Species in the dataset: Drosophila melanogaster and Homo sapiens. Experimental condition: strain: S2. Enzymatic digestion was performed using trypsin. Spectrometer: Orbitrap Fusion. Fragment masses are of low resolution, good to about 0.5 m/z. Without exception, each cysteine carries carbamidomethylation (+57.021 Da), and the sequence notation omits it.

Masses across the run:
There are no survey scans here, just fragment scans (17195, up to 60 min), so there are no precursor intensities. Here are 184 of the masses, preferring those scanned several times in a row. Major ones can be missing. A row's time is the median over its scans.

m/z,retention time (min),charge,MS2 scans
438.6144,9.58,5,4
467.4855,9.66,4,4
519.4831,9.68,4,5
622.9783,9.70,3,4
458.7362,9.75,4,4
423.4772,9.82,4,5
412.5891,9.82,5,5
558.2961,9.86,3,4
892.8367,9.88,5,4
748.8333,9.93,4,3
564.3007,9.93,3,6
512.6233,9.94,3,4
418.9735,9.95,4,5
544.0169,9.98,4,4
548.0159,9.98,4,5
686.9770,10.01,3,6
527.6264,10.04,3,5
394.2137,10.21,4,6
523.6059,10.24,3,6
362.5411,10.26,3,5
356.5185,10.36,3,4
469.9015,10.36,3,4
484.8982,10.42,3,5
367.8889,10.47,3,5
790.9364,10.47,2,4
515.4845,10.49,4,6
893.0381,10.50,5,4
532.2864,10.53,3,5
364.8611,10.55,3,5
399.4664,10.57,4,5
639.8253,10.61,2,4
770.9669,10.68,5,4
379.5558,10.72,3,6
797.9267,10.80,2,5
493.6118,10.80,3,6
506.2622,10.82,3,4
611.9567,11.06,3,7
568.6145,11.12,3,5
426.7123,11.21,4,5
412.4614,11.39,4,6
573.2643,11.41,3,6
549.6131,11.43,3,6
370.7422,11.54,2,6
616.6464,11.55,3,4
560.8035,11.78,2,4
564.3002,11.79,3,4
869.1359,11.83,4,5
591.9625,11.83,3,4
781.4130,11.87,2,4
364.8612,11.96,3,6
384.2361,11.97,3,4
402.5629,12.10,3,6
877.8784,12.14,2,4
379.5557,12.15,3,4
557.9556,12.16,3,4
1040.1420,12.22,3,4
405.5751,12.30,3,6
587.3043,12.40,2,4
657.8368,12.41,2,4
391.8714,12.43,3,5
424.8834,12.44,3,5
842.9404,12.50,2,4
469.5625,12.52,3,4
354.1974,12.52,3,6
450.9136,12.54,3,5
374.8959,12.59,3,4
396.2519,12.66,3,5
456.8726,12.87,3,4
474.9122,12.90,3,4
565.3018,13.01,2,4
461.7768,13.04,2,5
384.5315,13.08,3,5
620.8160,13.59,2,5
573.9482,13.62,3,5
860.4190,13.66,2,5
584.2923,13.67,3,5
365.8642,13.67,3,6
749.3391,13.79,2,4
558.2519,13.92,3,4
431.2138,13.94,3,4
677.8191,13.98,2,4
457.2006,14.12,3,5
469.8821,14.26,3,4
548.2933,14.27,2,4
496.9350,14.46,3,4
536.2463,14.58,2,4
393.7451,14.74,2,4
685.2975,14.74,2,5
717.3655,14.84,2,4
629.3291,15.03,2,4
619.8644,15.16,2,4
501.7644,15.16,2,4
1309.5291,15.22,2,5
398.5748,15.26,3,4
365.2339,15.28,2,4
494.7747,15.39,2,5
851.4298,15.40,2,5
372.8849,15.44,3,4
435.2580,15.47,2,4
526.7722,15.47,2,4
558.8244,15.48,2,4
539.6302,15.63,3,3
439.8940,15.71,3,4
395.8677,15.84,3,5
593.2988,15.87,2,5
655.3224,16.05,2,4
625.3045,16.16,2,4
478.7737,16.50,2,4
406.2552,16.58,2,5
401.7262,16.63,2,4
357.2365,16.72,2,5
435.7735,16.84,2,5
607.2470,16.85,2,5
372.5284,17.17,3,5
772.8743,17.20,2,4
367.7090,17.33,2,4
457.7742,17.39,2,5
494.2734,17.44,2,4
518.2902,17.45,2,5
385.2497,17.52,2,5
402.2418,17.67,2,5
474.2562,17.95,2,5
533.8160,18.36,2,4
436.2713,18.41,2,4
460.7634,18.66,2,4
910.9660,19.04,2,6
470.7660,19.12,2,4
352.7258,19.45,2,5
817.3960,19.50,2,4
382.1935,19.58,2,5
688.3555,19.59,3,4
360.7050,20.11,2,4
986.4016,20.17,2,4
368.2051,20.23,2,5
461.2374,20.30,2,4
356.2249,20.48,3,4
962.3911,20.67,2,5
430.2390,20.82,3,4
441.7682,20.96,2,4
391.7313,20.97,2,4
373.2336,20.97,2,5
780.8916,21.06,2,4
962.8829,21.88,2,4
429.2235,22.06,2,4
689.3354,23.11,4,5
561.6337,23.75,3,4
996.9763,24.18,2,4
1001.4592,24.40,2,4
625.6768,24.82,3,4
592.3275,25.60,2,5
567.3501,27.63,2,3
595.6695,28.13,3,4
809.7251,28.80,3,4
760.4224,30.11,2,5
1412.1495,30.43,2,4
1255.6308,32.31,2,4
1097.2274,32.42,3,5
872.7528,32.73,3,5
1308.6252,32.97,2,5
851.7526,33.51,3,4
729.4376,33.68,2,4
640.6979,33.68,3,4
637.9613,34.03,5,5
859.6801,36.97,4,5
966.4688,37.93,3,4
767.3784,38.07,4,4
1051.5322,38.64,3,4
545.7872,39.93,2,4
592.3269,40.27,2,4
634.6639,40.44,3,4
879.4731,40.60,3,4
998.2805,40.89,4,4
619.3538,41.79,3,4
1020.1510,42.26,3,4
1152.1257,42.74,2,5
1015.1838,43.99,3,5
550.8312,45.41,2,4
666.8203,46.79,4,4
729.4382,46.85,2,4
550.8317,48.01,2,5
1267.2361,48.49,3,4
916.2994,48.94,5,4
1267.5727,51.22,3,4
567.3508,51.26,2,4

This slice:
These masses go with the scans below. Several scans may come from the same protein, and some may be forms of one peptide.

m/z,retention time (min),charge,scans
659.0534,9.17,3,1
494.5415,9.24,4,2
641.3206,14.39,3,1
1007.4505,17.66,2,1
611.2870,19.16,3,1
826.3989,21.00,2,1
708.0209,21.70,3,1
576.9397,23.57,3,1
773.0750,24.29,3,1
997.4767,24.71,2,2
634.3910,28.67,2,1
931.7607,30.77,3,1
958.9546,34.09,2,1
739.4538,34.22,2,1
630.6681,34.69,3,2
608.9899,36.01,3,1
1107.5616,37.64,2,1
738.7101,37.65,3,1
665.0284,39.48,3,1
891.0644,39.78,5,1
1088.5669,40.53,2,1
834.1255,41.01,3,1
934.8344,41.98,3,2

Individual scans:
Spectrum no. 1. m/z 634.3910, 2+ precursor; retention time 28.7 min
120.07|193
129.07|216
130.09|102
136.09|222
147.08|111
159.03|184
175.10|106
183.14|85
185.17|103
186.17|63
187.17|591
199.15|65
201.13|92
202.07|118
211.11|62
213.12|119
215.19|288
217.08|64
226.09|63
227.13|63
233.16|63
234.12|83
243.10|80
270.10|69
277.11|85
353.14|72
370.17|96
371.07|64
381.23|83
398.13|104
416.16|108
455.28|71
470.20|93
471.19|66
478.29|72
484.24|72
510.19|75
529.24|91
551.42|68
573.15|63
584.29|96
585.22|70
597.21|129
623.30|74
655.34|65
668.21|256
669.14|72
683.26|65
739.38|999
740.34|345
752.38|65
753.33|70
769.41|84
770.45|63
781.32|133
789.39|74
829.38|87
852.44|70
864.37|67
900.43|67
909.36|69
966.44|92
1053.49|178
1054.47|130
Fragment ions:
175.10,y(1) +R
739.38,y(6)
370.17,y(6)++
966.44,y(8) +NI
1053.49,y(9) +S
584.29,y(10)++ +L
215.19,b(2) +TL
270.10,y(2)-H2O
398.13,b(4)-H2O
187.17,a(2)
416.16,b(4) or y(3)
529.24,y(4) or b(5)
740.34,y(6) isotope
1054.47,y(9) isotope
Top hit: TLSNIPLLQIR
Conf.: secure, 99%
Also possible: none

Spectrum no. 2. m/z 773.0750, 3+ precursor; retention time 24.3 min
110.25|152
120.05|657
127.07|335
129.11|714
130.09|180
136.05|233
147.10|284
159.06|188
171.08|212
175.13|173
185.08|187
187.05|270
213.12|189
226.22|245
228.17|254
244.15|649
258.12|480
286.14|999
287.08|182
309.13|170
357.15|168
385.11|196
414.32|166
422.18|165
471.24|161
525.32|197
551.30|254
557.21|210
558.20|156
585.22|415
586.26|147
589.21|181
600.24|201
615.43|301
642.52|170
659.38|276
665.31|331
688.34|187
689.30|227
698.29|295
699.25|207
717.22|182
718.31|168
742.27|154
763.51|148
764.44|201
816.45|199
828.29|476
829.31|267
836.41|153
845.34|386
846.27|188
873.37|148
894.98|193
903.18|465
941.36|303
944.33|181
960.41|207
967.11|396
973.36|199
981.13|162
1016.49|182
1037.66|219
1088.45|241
Fragment ions:
147.10,y(1) +K
244.15,y(2) +P
357.15,y(3) +I
665.31,y(6) +GNH
828.29,y(7) +Y
941.36,y(8) +L
471.24,y(8)++
1088.45,y(9) +F
903.18,y(15)++
967.11,y(16)++ +K
1016.49,y(17)++ +V
286.14,b(2) +VW
385.11,b(3) +V
973.36,b(8)
551.30,b(9)++ +Q
615.43,b(10)++ +Q
689.30,b(11)++ +F
981.13,b(16)++
1037.66,b(17)++ +I
129.11,y(1)-H2O
258.12,a(2)
816.45,a(7)
120.05,imm F
136.05,imm Y
159.06,imm W
829.31,y(7) isotope
Top hit: VWVKPSFEQQFLYGNHIPK
Conf.: secure, 99%
Also possible: none

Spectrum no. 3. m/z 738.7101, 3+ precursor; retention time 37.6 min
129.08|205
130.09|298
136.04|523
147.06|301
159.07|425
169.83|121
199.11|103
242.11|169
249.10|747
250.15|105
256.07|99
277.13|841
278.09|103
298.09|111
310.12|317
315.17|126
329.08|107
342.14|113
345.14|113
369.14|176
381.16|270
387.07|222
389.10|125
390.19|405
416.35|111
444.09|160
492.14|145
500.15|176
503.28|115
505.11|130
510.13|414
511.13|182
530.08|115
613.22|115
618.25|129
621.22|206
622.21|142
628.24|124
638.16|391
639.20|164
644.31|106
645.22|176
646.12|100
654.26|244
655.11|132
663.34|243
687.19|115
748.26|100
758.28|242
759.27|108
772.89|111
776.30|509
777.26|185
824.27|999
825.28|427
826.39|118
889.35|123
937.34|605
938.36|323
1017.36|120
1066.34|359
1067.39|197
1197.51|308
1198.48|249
Fragment ions:
147.06,y(1) +K
310.12,y(2) +Y
381.16,y(3) +A
510.13,y(4) +E
638.16,y(5) +Q
824.27,y(6) +W
937.34,y(7) +L
1066.34,y(8) +E
1197.51,y(9) +M
663.34,y(10)++ +Q
277.13,b(2) +LY
390.19,b(3) +L
503.28,b(4) +L
618.25,b(5) +D
776.30,b(7) +SA
889.35,b(8) +I
1017.36,b(9) +Q
492.14,y(4)-H2O
621.22,y(5)-NH3
654.26,y(10)-H2O++
758.28,b(7)-H2O
249.10,a(2)
136.04,imm Y
159.07,imm W
511.13,y(4) isotope
759.27,b(7)-H2O isotope
777.26,b(7) isotope
825.28,y(6) isotope
938.36,y(7) isotope
1067.39,y(8) isotope
1198.48,y(9) isotope
Top hit: LYLLDSAIQMELWQEAYK
Conf.: secure, 99%
Also possible: none

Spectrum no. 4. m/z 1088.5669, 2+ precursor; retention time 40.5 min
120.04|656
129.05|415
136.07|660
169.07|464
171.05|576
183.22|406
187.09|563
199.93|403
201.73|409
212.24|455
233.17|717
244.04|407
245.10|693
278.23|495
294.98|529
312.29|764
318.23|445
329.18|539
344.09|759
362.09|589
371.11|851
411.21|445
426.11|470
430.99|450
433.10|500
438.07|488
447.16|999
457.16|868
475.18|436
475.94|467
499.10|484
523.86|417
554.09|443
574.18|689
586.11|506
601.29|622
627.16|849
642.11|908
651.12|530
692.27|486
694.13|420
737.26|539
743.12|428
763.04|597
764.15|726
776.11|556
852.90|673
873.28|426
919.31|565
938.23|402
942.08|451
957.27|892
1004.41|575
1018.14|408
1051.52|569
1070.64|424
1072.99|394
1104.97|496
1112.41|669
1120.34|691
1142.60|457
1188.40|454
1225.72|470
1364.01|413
Fragment ions:
651.12,y(5)
764.15,y(6) +I
1120.34,y(9) +EQV
362.09,b(3) +YPT
475.18,b(4) +I
574.18,b(5) +V
737.26,b(6) +Y
957.27,b(8) +GY
457.16,b(4)-H2O
120.04,imm F
Top hit: YPTIVYGYVEQVIFDELK
Conf.: secure, 98%
Also possible: none

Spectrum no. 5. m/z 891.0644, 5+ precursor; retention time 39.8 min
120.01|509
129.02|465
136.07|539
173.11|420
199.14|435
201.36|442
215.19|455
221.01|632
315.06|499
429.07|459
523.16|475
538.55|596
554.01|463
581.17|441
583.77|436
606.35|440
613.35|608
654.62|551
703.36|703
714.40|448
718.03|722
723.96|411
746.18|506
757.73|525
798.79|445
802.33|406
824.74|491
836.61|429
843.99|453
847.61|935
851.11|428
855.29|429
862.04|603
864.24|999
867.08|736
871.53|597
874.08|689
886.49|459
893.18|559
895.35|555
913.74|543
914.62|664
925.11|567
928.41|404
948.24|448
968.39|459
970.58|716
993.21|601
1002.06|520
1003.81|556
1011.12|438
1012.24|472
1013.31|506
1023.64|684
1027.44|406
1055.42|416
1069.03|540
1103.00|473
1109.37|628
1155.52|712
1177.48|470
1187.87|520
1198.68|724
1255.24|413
Fragment ions: no assignments
Top hit: unidentified

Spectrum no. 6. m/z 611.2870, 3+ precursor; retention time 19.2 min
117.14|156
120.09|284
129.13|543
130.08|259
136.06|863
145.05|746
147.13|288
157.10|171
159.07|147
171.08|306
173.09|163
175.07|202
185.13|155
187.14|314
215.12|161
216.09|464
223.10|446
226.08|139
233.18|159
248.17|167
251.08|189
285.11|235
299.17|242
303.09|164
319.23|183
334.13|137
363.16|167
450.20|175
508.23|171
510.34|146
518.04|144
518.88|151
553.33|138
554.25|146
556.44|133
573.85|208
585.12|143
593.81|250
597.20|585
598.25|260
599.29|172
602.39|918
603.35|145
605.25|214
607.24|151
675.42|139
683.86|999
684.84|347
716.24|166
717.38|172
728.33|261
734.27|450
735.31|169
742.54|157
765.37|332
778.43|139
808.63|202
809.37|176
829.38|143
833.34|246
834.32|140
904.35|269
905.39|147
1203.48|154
Fragment ions:
147.13,y(1) +K
248.17,y(2) +T
319.23,y(3) +A
450.20,y(4) +M
597.20,y(5) +F
299.17,y(5)++
734.27,y(6) +H
833.34,y(7) +V
904.35,y(8) +A
573.85,y(10)++ +NQ
1203.48,y(11) +G
602.39,y(11)++
683.86,y(12)++ +Y
765.37,y(13)++ +Y
809.37,y(14)++ +S
145.05,b(2) +SG
216.09,b(3) +A
303.09,b(4) +S
716.24,y(6)-H2O
285.11,b(4)-H2O
605.25,p-H2O+++
120.09,imm F
136.06,imm Y
598.25,y(5) isotope
735.31,y(6) isotope
834.32,y(7) isotope
905.39,y(8) isotope
Top hit: SGASYYGNQAVHFMATK
Conf.: secure, 99%
Also possible: none

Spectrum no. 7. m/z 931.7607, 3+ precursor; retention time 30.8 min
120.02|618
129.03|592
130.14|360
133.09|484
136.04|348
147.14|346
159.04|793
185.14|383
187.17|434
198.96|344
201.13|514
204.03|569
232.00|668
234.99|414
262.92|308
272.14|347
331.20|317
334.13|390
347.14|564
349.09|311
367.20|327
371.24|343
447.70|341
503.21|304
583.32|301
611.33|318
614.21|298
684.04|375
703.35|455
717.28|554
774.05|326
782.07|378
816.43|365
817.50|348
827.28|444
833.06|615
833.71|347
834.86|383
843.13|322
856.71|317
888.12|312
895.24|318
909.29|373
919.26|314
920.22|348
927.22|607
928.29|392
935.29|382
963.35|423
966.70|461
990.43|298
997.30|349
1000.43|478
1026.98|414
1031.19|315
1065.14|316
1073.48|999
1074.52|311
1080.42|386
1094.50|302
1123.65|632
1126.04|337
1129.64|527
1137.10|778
Fragment ions:
272.14,y(2) +PR
717.28,y(7)
816.43,y(8) +V
963.35,y(9) +F
774.05,y(14)++
935.29,y(16)++ +WH
1000.43,y(17)++ +E
1073.48,y(18)++ +F
232.00,b(2) +CA
347.14,b(3) +D
133.09,a(1)
204.03,a(2)
120.02,imm F
159.04,imm W
Top hit: CADTTVFEWHPNGEWFVTATTAPR
Conf.: probable, 90%
Also possible: none

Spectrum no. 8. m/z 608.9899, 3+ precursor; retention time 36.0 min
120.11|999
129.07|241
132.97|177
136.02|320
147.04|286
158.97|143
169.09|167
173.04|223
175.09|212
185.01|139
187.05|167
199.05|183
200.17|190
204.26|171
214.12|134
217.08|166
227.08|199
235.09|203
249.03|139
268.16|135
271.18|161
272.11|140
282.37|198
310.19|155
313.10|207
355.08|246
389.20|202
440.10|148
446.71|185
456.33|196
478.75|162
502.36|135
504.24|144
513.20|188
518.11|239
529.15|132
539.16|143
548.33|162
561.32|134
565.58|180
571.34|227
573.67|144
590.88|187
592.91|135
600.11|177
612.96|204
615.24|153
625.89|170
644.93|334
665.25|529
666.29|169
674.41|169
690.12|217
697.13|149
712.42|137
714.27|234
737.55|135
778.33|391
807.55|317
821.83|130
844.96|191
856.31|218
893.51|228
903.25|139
Fragment ions:
147.04,y(1) +K
389.20,y(3) +LE
518.11,y(4) +E
665.25,y(5) +F
778.33,y(6) +I
446.71,y(7)++ +N
600.11,y(9)++ +FC
856.31,y(14)++
227.08,b(2) +LL
355.08,b(3) +Q
199.05,a(2)
120.11,imm F
666.29,y(5) isotope
Top hit: LLQLASFCNIFELEK
Conf.: secure, 99%
Also possible: none

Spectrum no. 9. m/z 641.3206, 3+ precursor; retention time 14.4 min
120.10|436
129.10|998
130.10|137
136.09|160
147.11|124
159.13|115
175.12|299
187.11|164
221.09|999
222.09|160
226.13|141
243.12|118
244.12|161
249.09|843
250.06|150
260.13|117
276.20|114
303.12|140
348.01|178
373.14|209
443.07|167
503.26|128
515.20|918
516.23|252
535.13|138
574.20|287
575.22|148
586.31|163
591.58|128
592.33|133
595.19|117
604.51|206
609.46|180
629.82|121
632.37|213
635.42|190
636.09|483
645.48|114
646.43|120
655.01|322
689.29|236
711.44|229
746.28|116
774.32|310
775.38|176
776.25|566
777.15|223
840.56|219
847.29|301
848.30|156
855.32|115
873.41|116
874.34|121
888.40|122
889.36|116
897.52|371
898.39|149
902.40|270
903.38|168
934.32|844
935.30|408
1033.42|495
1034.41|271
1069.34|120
Fragment ions:
175.12,y(1) +R
515.20,y(4) +PNE
774.32,y(6) +MK
902.40,y(7) +Q
604.51,y(10)++ +GTF
655.01,y(11)++ +T
711.44,y(12)++ +I
776.25,y(13)++ +E
840.56,y(14)++ +E
897.52,y(15)++ +N
243.12,b(2) +KN
873.41,b(8)
874.34,b(15)++
226.13,b(2)-NH3
586.31,a(5)
635.42,p-H2O+++
120.10,imm F
516.23,y(4) isotope
775.38,y(6) isotope
903.38,y(7) isotope
Top hit: KNEEITGTFQMKPNER
Conf.: secure, 99%
Also possible: none

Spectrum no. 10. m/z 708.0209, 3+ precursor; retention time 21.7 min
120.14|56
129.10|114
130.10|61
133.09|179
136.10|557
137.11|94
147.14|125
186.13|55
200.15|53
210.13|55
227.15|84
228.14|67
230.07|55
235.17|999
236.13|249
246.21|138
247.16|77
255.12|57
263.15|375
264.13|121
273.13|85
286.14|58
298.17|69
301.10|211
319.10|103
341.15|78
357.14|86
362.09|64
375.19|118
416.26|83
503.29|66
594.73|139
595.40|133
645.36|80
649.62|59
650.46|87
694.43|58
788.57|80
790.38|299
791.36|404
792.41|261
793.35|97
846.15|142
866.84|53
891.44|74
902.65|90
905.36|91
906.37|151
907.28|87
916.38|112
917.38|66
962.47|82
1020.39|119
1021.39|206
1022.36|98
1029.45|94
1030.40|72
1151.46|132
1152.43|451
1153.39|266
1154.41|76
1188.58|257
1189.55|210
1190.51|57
Fragment ions:
147.14,y(1) +K
503.29,y(4) +EVK
645.36,y(6) +AA
891.44,y(8) +VF
962.47,y(9) +A
1188.58,y(11) +PE
594.73,y(11)++
694.43,y(13)++ +AQ
788.57,y(15)++ +ST
846.15,y(16)++ +D
902.65,y(17)++ +I
319.10,b(3) +ASC
129.10,y(1)-H2O
357.14,y(3)-NH3
301.10,b(3)-H2O
916.38,b(9)-H2O
906.37,a(9)
120.14,imm F
1189.55,y(11) isotope
Top hit: ASCIDSTAQPEAVFAAEVKK
Conf.: secure, 98%
Also possible: none

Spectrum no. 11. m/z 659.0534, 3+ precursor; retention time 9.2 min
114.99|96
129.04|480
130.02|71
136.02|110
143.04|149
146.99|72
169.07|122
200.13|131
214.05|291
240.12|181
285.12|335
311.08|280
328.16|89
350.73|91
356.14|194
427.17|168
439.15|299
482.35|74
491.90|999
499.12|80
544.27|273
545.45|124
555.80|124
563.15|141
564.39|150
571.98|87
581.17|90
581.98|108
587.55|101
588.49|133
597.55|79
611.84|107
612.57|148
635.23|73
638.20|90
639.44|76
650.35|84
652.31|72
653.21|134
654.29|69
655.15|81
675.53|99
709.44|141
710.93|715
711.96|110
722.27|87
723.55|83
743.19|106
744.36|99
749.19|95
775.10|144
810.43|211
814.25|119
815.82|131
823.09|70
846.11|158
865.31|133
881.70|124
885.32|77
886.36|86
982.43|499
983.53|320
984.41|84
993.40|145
Fragment ions:
146.99,y(1) +K
544.27,y(6)
885.32,y(10)
982.43,y(11) +P
491.90,y(11)++
555.80,y(12)++ +K
710.93,y(16)++
775.10,y(17)++ +K
810.43,y(18)++ +A
846.11,y(19)++ +A
881.70,y(20)++ +A
143.04,b(2) +AA
214.05,b(3) +A
285.12,b(4) +A
356.14,b(5) +A
427.17,b(6) +A
129.04,y(1)-H2O
114.99,a(2)
328.16,a(5) or y(11)+++
545.45,y(6) isotope
983.53,y(11) isotope
Top hit: AAAAAAKPAAAKPAAAKPAAASK
Conf.: secure, 99%
Also possible: none

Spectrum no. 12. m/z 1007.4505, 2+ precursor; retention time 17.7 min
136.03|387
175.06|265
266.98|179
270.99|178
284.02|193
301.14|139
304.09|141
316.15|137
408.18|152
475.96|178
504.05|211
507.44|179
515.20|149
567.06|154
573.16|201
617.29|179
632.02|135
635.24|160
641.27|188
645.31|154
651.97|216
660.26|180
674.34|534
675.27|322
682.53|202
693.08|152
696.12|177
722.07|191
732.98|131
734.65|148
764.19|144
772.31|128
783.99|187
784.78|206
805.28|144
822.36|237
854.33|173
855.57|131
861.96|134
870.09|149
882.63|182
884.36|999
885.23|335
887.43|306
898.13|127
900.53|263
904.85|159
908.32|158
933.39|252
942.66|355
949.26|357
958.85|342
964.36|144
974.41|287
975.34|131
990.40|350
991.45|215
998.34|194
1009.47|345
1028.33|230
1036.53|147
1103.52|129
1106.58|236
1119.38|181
Fragment ions:
175.06,y(1) +R
617.29,y(5)
674.34,y(6) +G
884.36,y(8) +PI
1028.33,y(10) +GS
651.97,b(6)
270.99,y(2)-NH3
635.24,b(6)-NH3
722.07,b(7)-NH3
998.34,p-H2O++
136.03,imm Y
885.23,y(8) isotope
Top hit: ADYTNSSSCGSPIGNTNIR
Conf.: probable, 90%
Also possible: none

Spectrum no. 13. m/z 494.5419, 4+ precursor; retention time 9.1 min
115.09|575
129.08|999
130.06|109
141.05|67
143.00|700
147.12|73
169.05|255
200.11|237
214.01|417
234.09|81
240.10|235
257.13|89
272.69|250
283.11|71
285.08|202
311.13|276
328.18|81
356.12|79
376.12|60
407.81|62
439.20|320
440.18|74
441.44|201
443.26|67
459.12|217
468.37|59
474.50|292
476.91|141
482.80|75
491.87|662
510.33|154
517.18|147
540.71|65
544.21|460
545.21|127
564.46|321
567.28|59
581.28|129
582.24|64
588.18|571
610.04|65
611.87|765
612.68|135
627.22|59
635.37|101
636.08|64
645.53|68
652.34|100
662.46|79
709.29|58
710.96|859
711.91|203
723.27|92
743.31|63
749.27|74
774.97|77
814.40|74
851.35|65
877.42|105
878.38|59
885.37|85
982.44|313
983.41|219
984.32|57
The same neutral mass as scan 11, in a different charge state and at about the same time. The peaks in common include scan 11's b(5), y(1), y(6), y(10), y(11), y(11)++, y(16)++ and y(17)++.
Fragment ions:
147.12,y(1) +K
234.09,y(2) +S
376.12,y(4) +AA
544.21,y(6) +PA
272.69,y(6)++
743.31,y(8) +AK
814.40,y(9) +A
407.81,y(9)++
885.37,y(10) +A
443.26,y(10)++
982.44,y(11) +P
491.87,y(11)++
662.46,y(15)++
710.96,y(16)++ +P
474.50,y(16)+++
774.97,y(17)++ +K
517.18,y(17)+++
564.46,y(19)+++ +AA
588.18,y(20)+++ +A
611.87,y(21)+++ +A
143.00,b(2) +AA
214.01,b(3) +A
285.08,b(4) +A
356.12,b(5) +A
723.27,b(9)
510.33,b(18)+++
129.08,y(1)-H2O
482.80,y(11)-H2O++
115.09,a(2)
328.18,y(11)+++ or a(5)
581.28,b(14)++ or b(21)+++
635.37,y(22)+++ or b(8)-NH3
652.34,b(8) or b(16)++
545.21,y(6) isotope
983.41,y(11) isotope
Top hit: AAAAAAKPAAAKPAAAKPAAASK
Conf.: secure, 99%
Also possible: none

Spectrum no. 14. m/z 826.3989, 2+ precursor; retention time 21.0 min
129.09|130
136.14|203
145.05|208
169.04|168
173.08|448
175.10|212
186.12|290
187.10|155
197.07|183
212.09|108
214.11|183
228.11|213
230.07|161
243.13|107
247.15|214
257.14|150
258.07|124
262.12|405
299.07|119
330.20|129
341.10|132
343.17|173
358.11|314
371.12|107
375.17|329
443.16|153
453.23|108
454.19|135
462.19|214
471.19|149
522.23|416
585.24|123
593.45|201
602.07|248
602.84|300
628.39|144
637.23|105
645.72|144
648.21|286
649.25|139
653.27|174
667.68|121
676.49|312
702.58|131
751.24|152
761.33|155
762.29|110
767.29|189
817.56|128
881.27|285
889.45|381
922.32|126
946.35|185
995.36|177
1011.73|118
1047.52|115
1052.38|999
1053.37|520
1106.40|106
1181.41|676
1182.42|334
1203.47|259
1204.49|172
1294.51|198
Fragment ions:
175.10,y(1) +R
262.12,y(2) +S
375.17,y(3) +L
522.23,y(4) +F
653.27,y(5) +M
767.29,y(6) +N
881.27,y(7) +N
995.36,y(8) +N
1052.38,y(9) +G
1181.41,y(10) +E
1294.51,y(11) +L
173.08,b(2) +TA
230.07,b(3) +G
358.11,b(4) +Q
471.19,b(5) +L
212.09,b(3)-H2O
341.10,b(4)-NH3
453.23,b(5)-H2O
454.19,b(5)-NH3
145.05,a(2)
330.20,a(4)
443.16,a(5)
817.56,p-H2O++
1053.37,y(9) isotope
1182.42,y(10) isotope
Top hit: TAGQLEGNNNMFLSR
Conf.: secure, 99%
Also possible: none

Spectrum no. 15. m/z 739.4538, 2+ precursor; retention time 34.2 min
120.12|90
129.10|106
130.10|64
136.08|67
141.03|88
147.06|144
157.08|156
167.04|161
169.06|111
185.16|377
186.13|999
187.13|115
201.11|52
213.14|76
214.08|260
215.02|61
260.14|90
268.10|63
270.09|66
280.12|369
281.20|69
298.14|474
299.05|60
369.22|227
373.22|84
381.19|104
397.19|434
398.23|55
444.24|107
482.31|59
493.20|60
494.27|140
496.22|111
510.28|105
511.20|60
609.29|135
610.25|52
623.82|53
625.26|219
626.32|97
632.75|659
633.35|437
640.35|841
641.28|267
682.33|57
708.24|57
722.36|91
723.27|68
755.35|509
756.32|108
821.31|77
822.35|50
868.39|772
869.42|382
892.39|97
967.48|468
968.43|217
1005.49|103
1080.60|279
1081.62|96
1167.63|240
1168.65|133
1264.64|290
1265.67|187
Fragment ions:
147.06,y(1) +K
260.14,y(2) +I
373.22,y(3) +L
444.24,y(4) +A
640.35,y(6) +PV
755.35,y(7) +D
868.39,y(8) +L
967.48,y(9) +V
1080.60,y(10) +L
1167.63,y(11) +S
1264.64,y(12) +P
632.75,y(12)++
682.33,y(13)++ +V
214.08,b(2) +NV
511.20,b(5) +PSL
610.25,b(6) +V
129.10,y(1)-H2O
369.22,y(7)-H2O++
623.82,y(12)-H2O++
381.19,b(4)-NH3
493.20,b(5)-H2O
494.27,b(5)-NH3
821.31,b(8)-NH3
186.13,a(2)
641.28,y(6) isotope
756.32,y(7) isotope
822.35,b(8)-NH3 isotope
869.42,y(8) isotope
968.43,y(9) isotope
1081.62,y(10) isotope
1168.65,y(11) isotope
1265.67,y(12) isotope
Top hit: NVPSLVLDPVALIK
Conf.: secure, 99%
Also possible: none

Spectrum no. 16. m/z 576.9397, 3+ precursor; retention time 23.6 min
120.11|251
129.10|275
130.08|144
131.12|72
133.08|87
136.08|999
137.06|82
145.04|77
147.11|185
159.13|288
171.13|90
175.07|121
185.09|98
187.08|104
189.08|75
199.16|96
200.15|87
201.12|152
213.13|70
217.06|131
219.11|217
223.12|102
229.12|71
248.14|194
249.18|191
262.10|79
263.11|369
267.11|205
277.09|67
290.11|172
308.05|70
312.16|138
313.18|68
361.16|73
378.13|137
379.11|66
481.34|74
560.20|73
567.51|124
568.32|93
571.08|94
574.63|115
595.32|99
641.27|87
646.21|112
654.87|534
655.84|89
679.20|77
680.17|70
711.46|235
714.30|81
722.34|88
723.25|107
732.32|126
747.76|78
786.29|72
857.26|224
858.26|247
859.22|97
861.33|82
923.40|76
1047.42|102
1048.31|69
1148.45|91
Fragment ions:
147.11,y(1) +K
248.14,y(2) +T
361.16,y(3) +I
595.32,y(5) +YA
732.32,y(6) +H
861.33,y(7) +E
1047.42,y(8) +W
1148.45,y(9) +T
574.63,y(9)++
654.87,y(10)++ +C
711.46,y(11)++ +L
145.04,b(2) +GS
308.05,b(3) +Y
129.10,y(1)-H2O
714.30,y(6)-H2O
290.11,b(3)-H2O
571.08,p-H2O+++
136.08,imm Y
159.13,imm W
1048.31,y(8) isotope
Top hit: GSYLCTWEHYAITK
Conf.: secure, 99%
Also possible: none

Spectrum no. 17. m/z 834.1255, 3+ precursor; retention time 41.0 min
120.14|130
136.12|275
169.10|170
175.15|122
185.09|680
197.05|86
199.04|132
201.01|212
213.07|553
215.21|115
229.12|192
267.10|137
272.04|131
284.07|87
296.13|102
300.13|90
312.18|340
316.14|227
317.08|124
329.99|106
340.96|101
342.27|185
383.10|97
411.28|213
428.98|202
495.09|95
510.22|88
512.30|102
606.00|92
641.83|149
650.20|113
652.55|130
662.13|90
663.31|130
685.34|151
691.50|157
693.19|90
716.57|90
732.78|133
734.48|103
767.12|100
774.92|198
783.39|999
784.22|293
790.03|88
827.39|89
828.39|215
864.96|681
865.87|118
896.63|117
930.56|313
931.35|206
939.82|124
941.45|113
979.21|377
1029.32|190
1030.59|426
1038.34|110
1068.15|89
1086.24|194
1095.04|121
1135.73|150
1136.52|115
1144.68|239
Fragment ions:
175.15,y(1) +R
691.50,y(5)
828.39,y(6) +H
941.45,y(7) +L
641.83,y(10)++ +LDI
685.34,y(11)++ +S
783.39,y(13)++ +PV
864.96,y(14)++ +Y
930.56,y(15)++ +M
1030.59,y(17)++ +SL
1095.04,y(18)++ +E
1144.68,y(19)++ +V
213.07,b(2) +VI
312.18,b(3) +V
510.22,b(5)-H2O
896.63,b(16)-H2O++
185.09,a(2)
120.14,imm F
136.12,imm Y
Top hit: VIVESLMYPVSLDILHQIFQR
Conf.: secure, 99%
Also possible: none

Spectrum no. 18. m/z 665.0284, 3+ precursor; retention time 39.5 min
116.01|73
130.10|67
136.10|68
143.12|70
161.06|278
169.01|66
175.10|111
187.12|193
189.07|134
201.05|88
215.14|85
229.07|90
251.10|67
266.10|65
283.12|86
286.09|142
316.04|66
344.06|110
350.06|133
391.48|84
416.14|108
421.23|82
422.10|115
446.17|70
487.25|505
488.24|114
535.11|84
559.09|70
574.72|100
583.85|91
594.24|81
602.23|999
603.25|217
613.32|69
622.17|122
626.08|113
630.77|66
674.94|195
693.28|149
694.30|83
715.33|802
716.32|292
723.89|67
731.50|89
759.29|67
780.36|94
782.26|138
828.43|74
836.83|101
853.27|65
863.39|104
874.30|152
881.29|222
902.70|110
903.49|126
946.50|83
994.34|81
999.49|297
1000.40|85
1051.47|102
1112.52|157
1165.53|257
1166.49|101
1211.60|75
Fragment ions:
175.10,y(1) +R
416.14,y(3) +LQ
487.25,y(4) +A
602.23,y(5) +D
715.33,y(6) +L
828.43,y(7) +I
999.49,y(9) +GN
1112.52,y(10) +I
1211.60,y(11) +V
674.94,y(12)++ +H
731.50,y(13)++ +L
903.49,y(16)++ +DEV
946.50,y(17)++ +S
189.07,b(2) +TS
782.26,b(7)
881.29,b(8) +V
994.34,b(9) +I
1051.47,b(10) +G
1165.53,b(11) +N
863.39,b(8)-H2O
630.77,b(12)-H2O++
161.06,a(2)
286.09,y(2)-NH3 or b(3)-H2O
574.72,b(11)-NH3++ or b(11)-H2O++
488.24,y(4) isotope
603.25,y(5) isotope
716.32,y(6) isotope
1000.40,y(9) isotope
1166.49,b(11) isotope
Top hit: TSDEVLHVIGNILDALQR
Conf.: secure, 99%
Also possible: none

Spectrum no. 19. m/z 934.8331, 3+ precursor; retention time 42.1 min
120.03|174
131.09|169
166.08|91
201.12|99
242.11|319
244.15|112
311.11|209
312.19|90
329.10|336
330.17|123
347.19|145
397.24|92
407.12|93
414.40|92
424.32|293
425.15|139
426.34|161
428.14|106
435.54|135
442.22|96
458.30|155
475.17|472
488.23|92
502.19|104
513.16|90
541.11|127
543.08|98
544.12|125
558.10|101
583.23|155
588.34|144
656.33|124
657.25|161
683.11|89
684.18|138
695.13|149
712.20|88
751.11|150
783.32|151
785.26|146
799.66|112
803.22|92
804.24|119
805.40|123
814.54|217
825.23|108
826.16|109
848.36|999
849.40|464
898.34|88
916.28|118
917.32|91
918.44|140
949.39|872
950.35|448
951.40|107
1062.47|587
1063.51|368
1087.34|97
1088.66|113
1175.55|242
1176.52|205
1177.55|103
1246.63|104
Fragment ions:
347.19,y(3) +SLK
475.17,y(4) +Q
848.36,y(7) +PYI
949.39,y(8) +T
1062.47,y(9) +L
1175.55,y(10) +L
1246.63,y(11) +A
329.10,b(3) +IQS
442.22,b(4) +I
541.11,b(5) +V
656.33,b(6) +D
803.22,b(7) +F
916.28,b(8) +I
657.25,b(12)++
814.54,b(15)++ +ENA
785.26,b(7)-H2O
898.34,b(8)-H2O
805.40,b(15)-H2O++
918.44,b(17)-H2O++
242.11,b(2) or y(2)-H2O
588.34,y(5) or y(10)++
120.03,imm F
849.40,y(7) isotope
950.35,y(8) isotope
1063.51,y(9) isotope
1176.52,y(10) isotope
Top hit: IQSIVDFIENGPENALLTPYIQSLK
Conf.: secure, 99%
Also possible: none

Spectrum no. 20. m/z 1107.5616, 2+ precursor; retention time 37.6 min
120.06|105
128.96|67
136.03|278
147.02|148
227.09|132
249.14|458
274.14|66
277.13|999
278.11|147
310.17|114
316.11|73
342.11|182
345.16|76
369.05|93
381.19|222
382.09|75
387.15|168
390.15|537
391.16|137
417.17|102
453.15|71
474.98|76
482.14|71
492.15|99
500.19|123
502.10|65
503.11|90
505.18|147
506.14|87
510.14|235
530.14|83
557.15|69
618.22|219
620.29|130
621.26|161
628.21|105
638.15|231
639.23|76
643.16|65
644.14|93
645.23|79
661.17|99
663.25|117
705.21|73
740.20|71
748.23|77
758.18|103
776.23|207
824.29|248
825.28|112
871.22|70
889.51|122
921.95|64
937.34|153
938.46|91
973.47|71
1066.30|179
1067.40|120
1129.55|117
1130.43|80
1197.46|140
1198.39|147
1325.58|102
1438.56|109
Same neutral mass as scan 3, in a different charge state and at about the same time. The peaks in common include scan 3's y(3), y(4), y(5), y(6), y(7), y(8), y(9) and y(10)++.
Fragment ions:
147.02,y(1) +K
310.17,y(2) +Y
381.19,y(3) +A
510.14,y(4) +E
638.15,y(5) +Q
824.29,y(6) +W
937.34,y(7) +L
1066.30,y(8) +E
1197.46,y(9) +M
1325.58,y(10) +Q
663.25,y(10)++
1438.56,y(11) +I
277.13,b(2) +LY
390.15,b(3) +L
503.11,b(4) +L
618.22,b(5) +D
705.21,b(6) +S
776.23,b(7) +A
889.51,b(8) +I
128.96,y(1)-H2O
492.15,y(4)-H2O
620.29,y(5)-H2O
621.26,y(5)-NH3
249.14,a(2)
748.23,a(7)
136.03,imm Y
382.09,y(3) isotope
391.16,b(3) isotope
639.23,y(5) isotope
825.28,y(6) isotope
938.46,y(7) isotope
1067.40,y(8) isotope
Top hit: LYLLDSAIQMELWQEAYK
Conf.: secure, 99%
Also possible: none

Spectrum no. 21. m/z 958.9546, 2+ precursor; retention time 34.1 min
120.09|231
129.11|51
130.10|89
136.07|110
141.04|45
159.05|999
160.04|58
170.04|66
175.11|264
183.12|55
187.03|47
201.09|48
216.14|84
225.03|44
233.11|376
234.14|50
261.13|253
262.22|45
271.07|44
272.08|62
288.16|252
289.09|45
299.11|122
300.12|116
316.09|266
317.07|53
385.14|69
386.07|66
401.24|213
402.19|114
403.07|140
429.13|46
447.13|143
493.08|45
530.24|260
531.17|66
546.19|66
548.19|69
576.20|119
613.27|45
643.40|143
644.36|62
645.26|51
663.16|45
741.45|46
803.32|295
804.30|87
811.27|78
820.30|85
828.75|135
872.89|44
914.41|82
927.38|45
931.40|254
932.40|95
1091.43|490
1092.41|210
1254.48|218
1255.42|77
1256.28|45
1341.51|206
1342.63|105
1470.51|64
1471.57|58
Fragment ions:
175.11,y(1) +R
288.16,y(2) +L
401.24,y(3) +L
530.24,y(4) +E
643.40,y(5) +L
803.32,y(6) +C
931.40,y(7) +Q
1091.43,y(8) +C
546.19,y(8)++
1254.48,y(9) +Y
1341.51,y(10) +S
1470.51,y(11) +E
828.75,y(12)++ +W
261.13,b(2) +FL
447.13,b(3) +W
576.20,b(4) +E
663.16,b(5) +S
271.07,y(2)-NH3
914.41,y(7)-NH3
429.13,b(3)-H2O
233.11,a(2)
548.19,a(4)
136.07,imm Y
159.05,imm W
531.17,y(4) isotope
644.36,y(5) isotope
804.30,y(6) isotope
932.40,y(7) isotope
1092.41,y(8) isotope
1255.42,y(9) isotope
1342.63,y(10) isotope
1471.57,y(11) isotope
Top hit: FLWESYCQCLELLR
Conf.: secure, 99%
Also possible: none

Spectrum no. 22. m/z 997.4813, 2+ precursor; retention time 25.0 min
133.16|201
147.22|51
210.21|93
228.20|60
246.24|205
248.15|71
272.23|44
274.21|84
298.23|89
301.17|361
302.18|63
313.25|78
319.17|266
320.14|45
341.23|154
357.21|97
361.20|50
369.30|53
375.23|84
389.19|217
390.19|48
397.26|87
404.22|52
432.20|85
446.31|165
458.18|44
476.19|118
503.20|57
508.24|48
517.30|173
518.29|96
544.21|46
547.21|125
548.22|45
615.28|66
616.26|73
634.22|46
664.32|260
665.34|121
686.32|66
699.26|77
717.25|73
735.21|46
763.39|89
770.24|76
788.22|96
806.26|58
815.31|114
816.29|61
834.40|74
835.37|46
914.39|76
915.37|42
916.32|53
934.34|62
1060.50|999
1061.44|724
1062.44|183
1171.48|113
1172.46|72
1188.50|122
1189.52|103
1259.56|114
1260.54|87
Against scan 10, the neutral mass is about 128.09 Da lighter. The peaks in common include that scan's b(3) and y(1). Moved by the same mass: scan 10's y(4) to 375.23 (y(3) here), y(6) to 517.30 (y(5) here), y(8) to 763.39 (y(7) here), y(9) to 834.40 (y(8) here), y(11) to 1060.50 (y(10) here).
Fragment ions:
147.22,y(1) +K
246.24,y(2) +V
375.23,y(3) +E
446.31,y(4) +A
517.30,y(5) +A
664.32,y(6) +F
763.39,y(7) +V
834.40,y(8) +A
1060.50,y(10) +PE
1188.50,y(11) +Q
1259.56,y(12) +A
319.17,b(3) +ASC
432.20,b(4) +I
547.21,b(5) +D
634.22,b(6) +S
735.21,b(7) +T
806.26,b(8) +A
934.34,b(9) +Q
228.20,y(2)-H2O
357.21,y(3)-H2O
1171.48,y(11)-NH3
301.17,b(3)-H2O
616.26,b(6)-H2O
717.25,b(7)-H2O
788.22,b(8)-H2O
916.32,b(9)-H2O
404.22,a(4)
548.22,b(5) isotope
665.34,y(6) isotope
835.37,y(8) isotope
1061.44,y(10) isotope
1172.46,y(11)-NH3 isotope
1189.52,y(11) isotope
1260.54,y(12) isotope
Top hit: ASCIDSTAQPEAVFAAEVK
Conf.: secure, 99%
Also possible: none

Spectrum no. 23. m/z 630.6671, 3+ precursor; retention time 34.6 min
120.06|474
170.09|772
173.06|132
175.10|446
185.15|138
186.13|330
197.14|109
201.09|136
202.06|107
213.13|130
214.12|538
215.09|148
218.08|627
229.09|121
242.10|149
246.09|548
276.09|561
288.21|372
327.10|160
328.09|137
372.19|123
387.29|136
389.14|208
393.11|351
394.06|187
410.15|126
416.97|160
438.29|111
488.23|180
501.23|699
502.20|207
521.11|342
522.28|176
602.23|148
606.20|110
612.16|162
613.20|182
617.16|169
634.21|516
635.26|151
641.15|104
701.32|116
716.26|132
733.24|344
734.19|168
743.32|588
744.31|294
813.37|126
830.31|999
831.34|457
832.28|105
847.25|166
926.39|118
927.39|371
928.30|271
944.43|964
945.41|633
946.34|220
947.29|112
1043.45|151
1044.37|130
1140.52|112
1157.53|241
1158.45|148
Fragment ions:
175.10,y(1) +R
288.21,y(2) +I
387.29,y(3) +V
501.23,y(4) +N
743.32,y(6) +LE
372.19,y(6)++
830.31,y(7) +S
944.43,y(8) +N
1157.53,y(10) +NV
246.09,b(2) +NM
393.11,b(3) +F
521.11,b(4) +Q
634.21,b(5) +L
733.24,b(6) +V
847.25,b(7) +N
613.20,y(5)-NH3
813.37,y(7)-NH3
926.39,y(8)-H2O
1140.52,y(10)-NH3
617.16,b(5)-NH3
716.26,b(6)-NH3
218.08,a(2)
606.20,a(5)
1043.45,y(9) or b(9)-NH3
120.06,imm F
502.20,y(4) isotope
635.26,b(5) isotope
734.19,b(6) isotope
744.31,y(6) isotope
831.34,y(7) isotope
945.41,y(8) isotope
1158.45,y(10) isotope
Top hit: NMFQLVNVNSLENVIR
Conf.: secure, 99%
Also possible: none

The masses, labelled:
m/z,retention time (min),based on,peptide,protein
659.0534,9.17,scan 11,AAAAAAKPAAAKPAAAKPAAASK,RpL22
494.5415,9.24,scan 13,AAAAAAKPAAAKPAAAKPAAASK,RpL22
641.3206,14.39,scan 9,KNEEITGTFQMKPNER,type I protein arginine methyltransferase (C0MJ37)
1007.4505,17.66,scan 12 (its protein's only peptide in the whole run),ADYTNSSSCGSPIGNTNIR,LD23158p (Q9VYW5) (rests on one peptide)
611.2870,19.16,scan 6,SGASYYGNQAVHFMATK,eIF2A
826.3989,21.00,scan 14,TAGQLEGNNNMFLSR,QC
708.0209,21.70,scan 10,ASCIDSTAQPEAVFAAEVKK,Fib
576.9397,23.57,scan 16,GSYLCTWEHYAITK,eIF2A
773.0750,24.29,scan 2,VWVKPSFEQQFLYGNHIPK,60S ribosome subunit biogenesis protein NIP7 homolog (Q9VC28)
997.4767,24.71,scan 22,ASCIDSTAQPEAVFAAEVK,Fib
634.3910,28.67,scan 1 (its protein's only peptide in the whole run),TLSNIPLLQIR,Ufc1 (rests on one peptide)
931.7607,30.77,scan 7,CADTTVFEWHPNGEWFVTATTAPR,eIF2A
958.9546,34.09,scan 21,FLWESYCQCLELLR,eIF3a
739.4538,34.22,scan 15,NVPSLVLDPVALIK,Kdm2
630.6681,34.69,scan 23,NMFQLVNVNSLENVIR,eIF3a
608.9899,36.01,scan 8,LLQLASFCNIFELEK,eIF3a
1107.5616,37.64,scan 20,LYLLDSAIQMELWQEAYK,eIF3a
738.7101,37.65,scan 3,LYLLDSAIQMELWQEAYK,eIF3a
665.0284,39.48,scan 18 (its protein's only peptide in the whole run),TSDEVLHVIGNILDALQR,rogdi (rests on one peptide)
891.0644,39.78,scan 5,unknown,-
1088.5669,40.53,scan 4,YPTIVYGYVEQVIFDELK,nesd
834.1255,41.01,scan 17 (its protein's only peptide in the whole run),VIVESLMYPVSLDILHQIFQR,heph (rests on one peptide)
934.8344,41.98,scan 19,IQSIVDFIENGPENALLTPYIQSLK,eIF3a

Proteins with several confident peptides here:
- Scans 3, 8, 19, 20, 21 and 23: 5 peptides of Eukaryotic translation initiation factor 3 subunit A (eIF3a, Q9VN25). These scans cover residues 78-93, 156-169, 238-255, 411-435 and 458-472 of its 1140 residues.
- Scans 6, 7 and 16: 3 peptides of Eukaryotic translation initiation factor 2A (eIF2A, Q9VNX8). These scans cover residues 99-112, 262-278 and 373-396 of its 638 residues.
- Scans 10 and 22: 2 peptides of rRNA 2'-O-methyltransferase fibrillarin (Fib, Q9W1V3). These scans cover residues 291-310 of its 344 residues.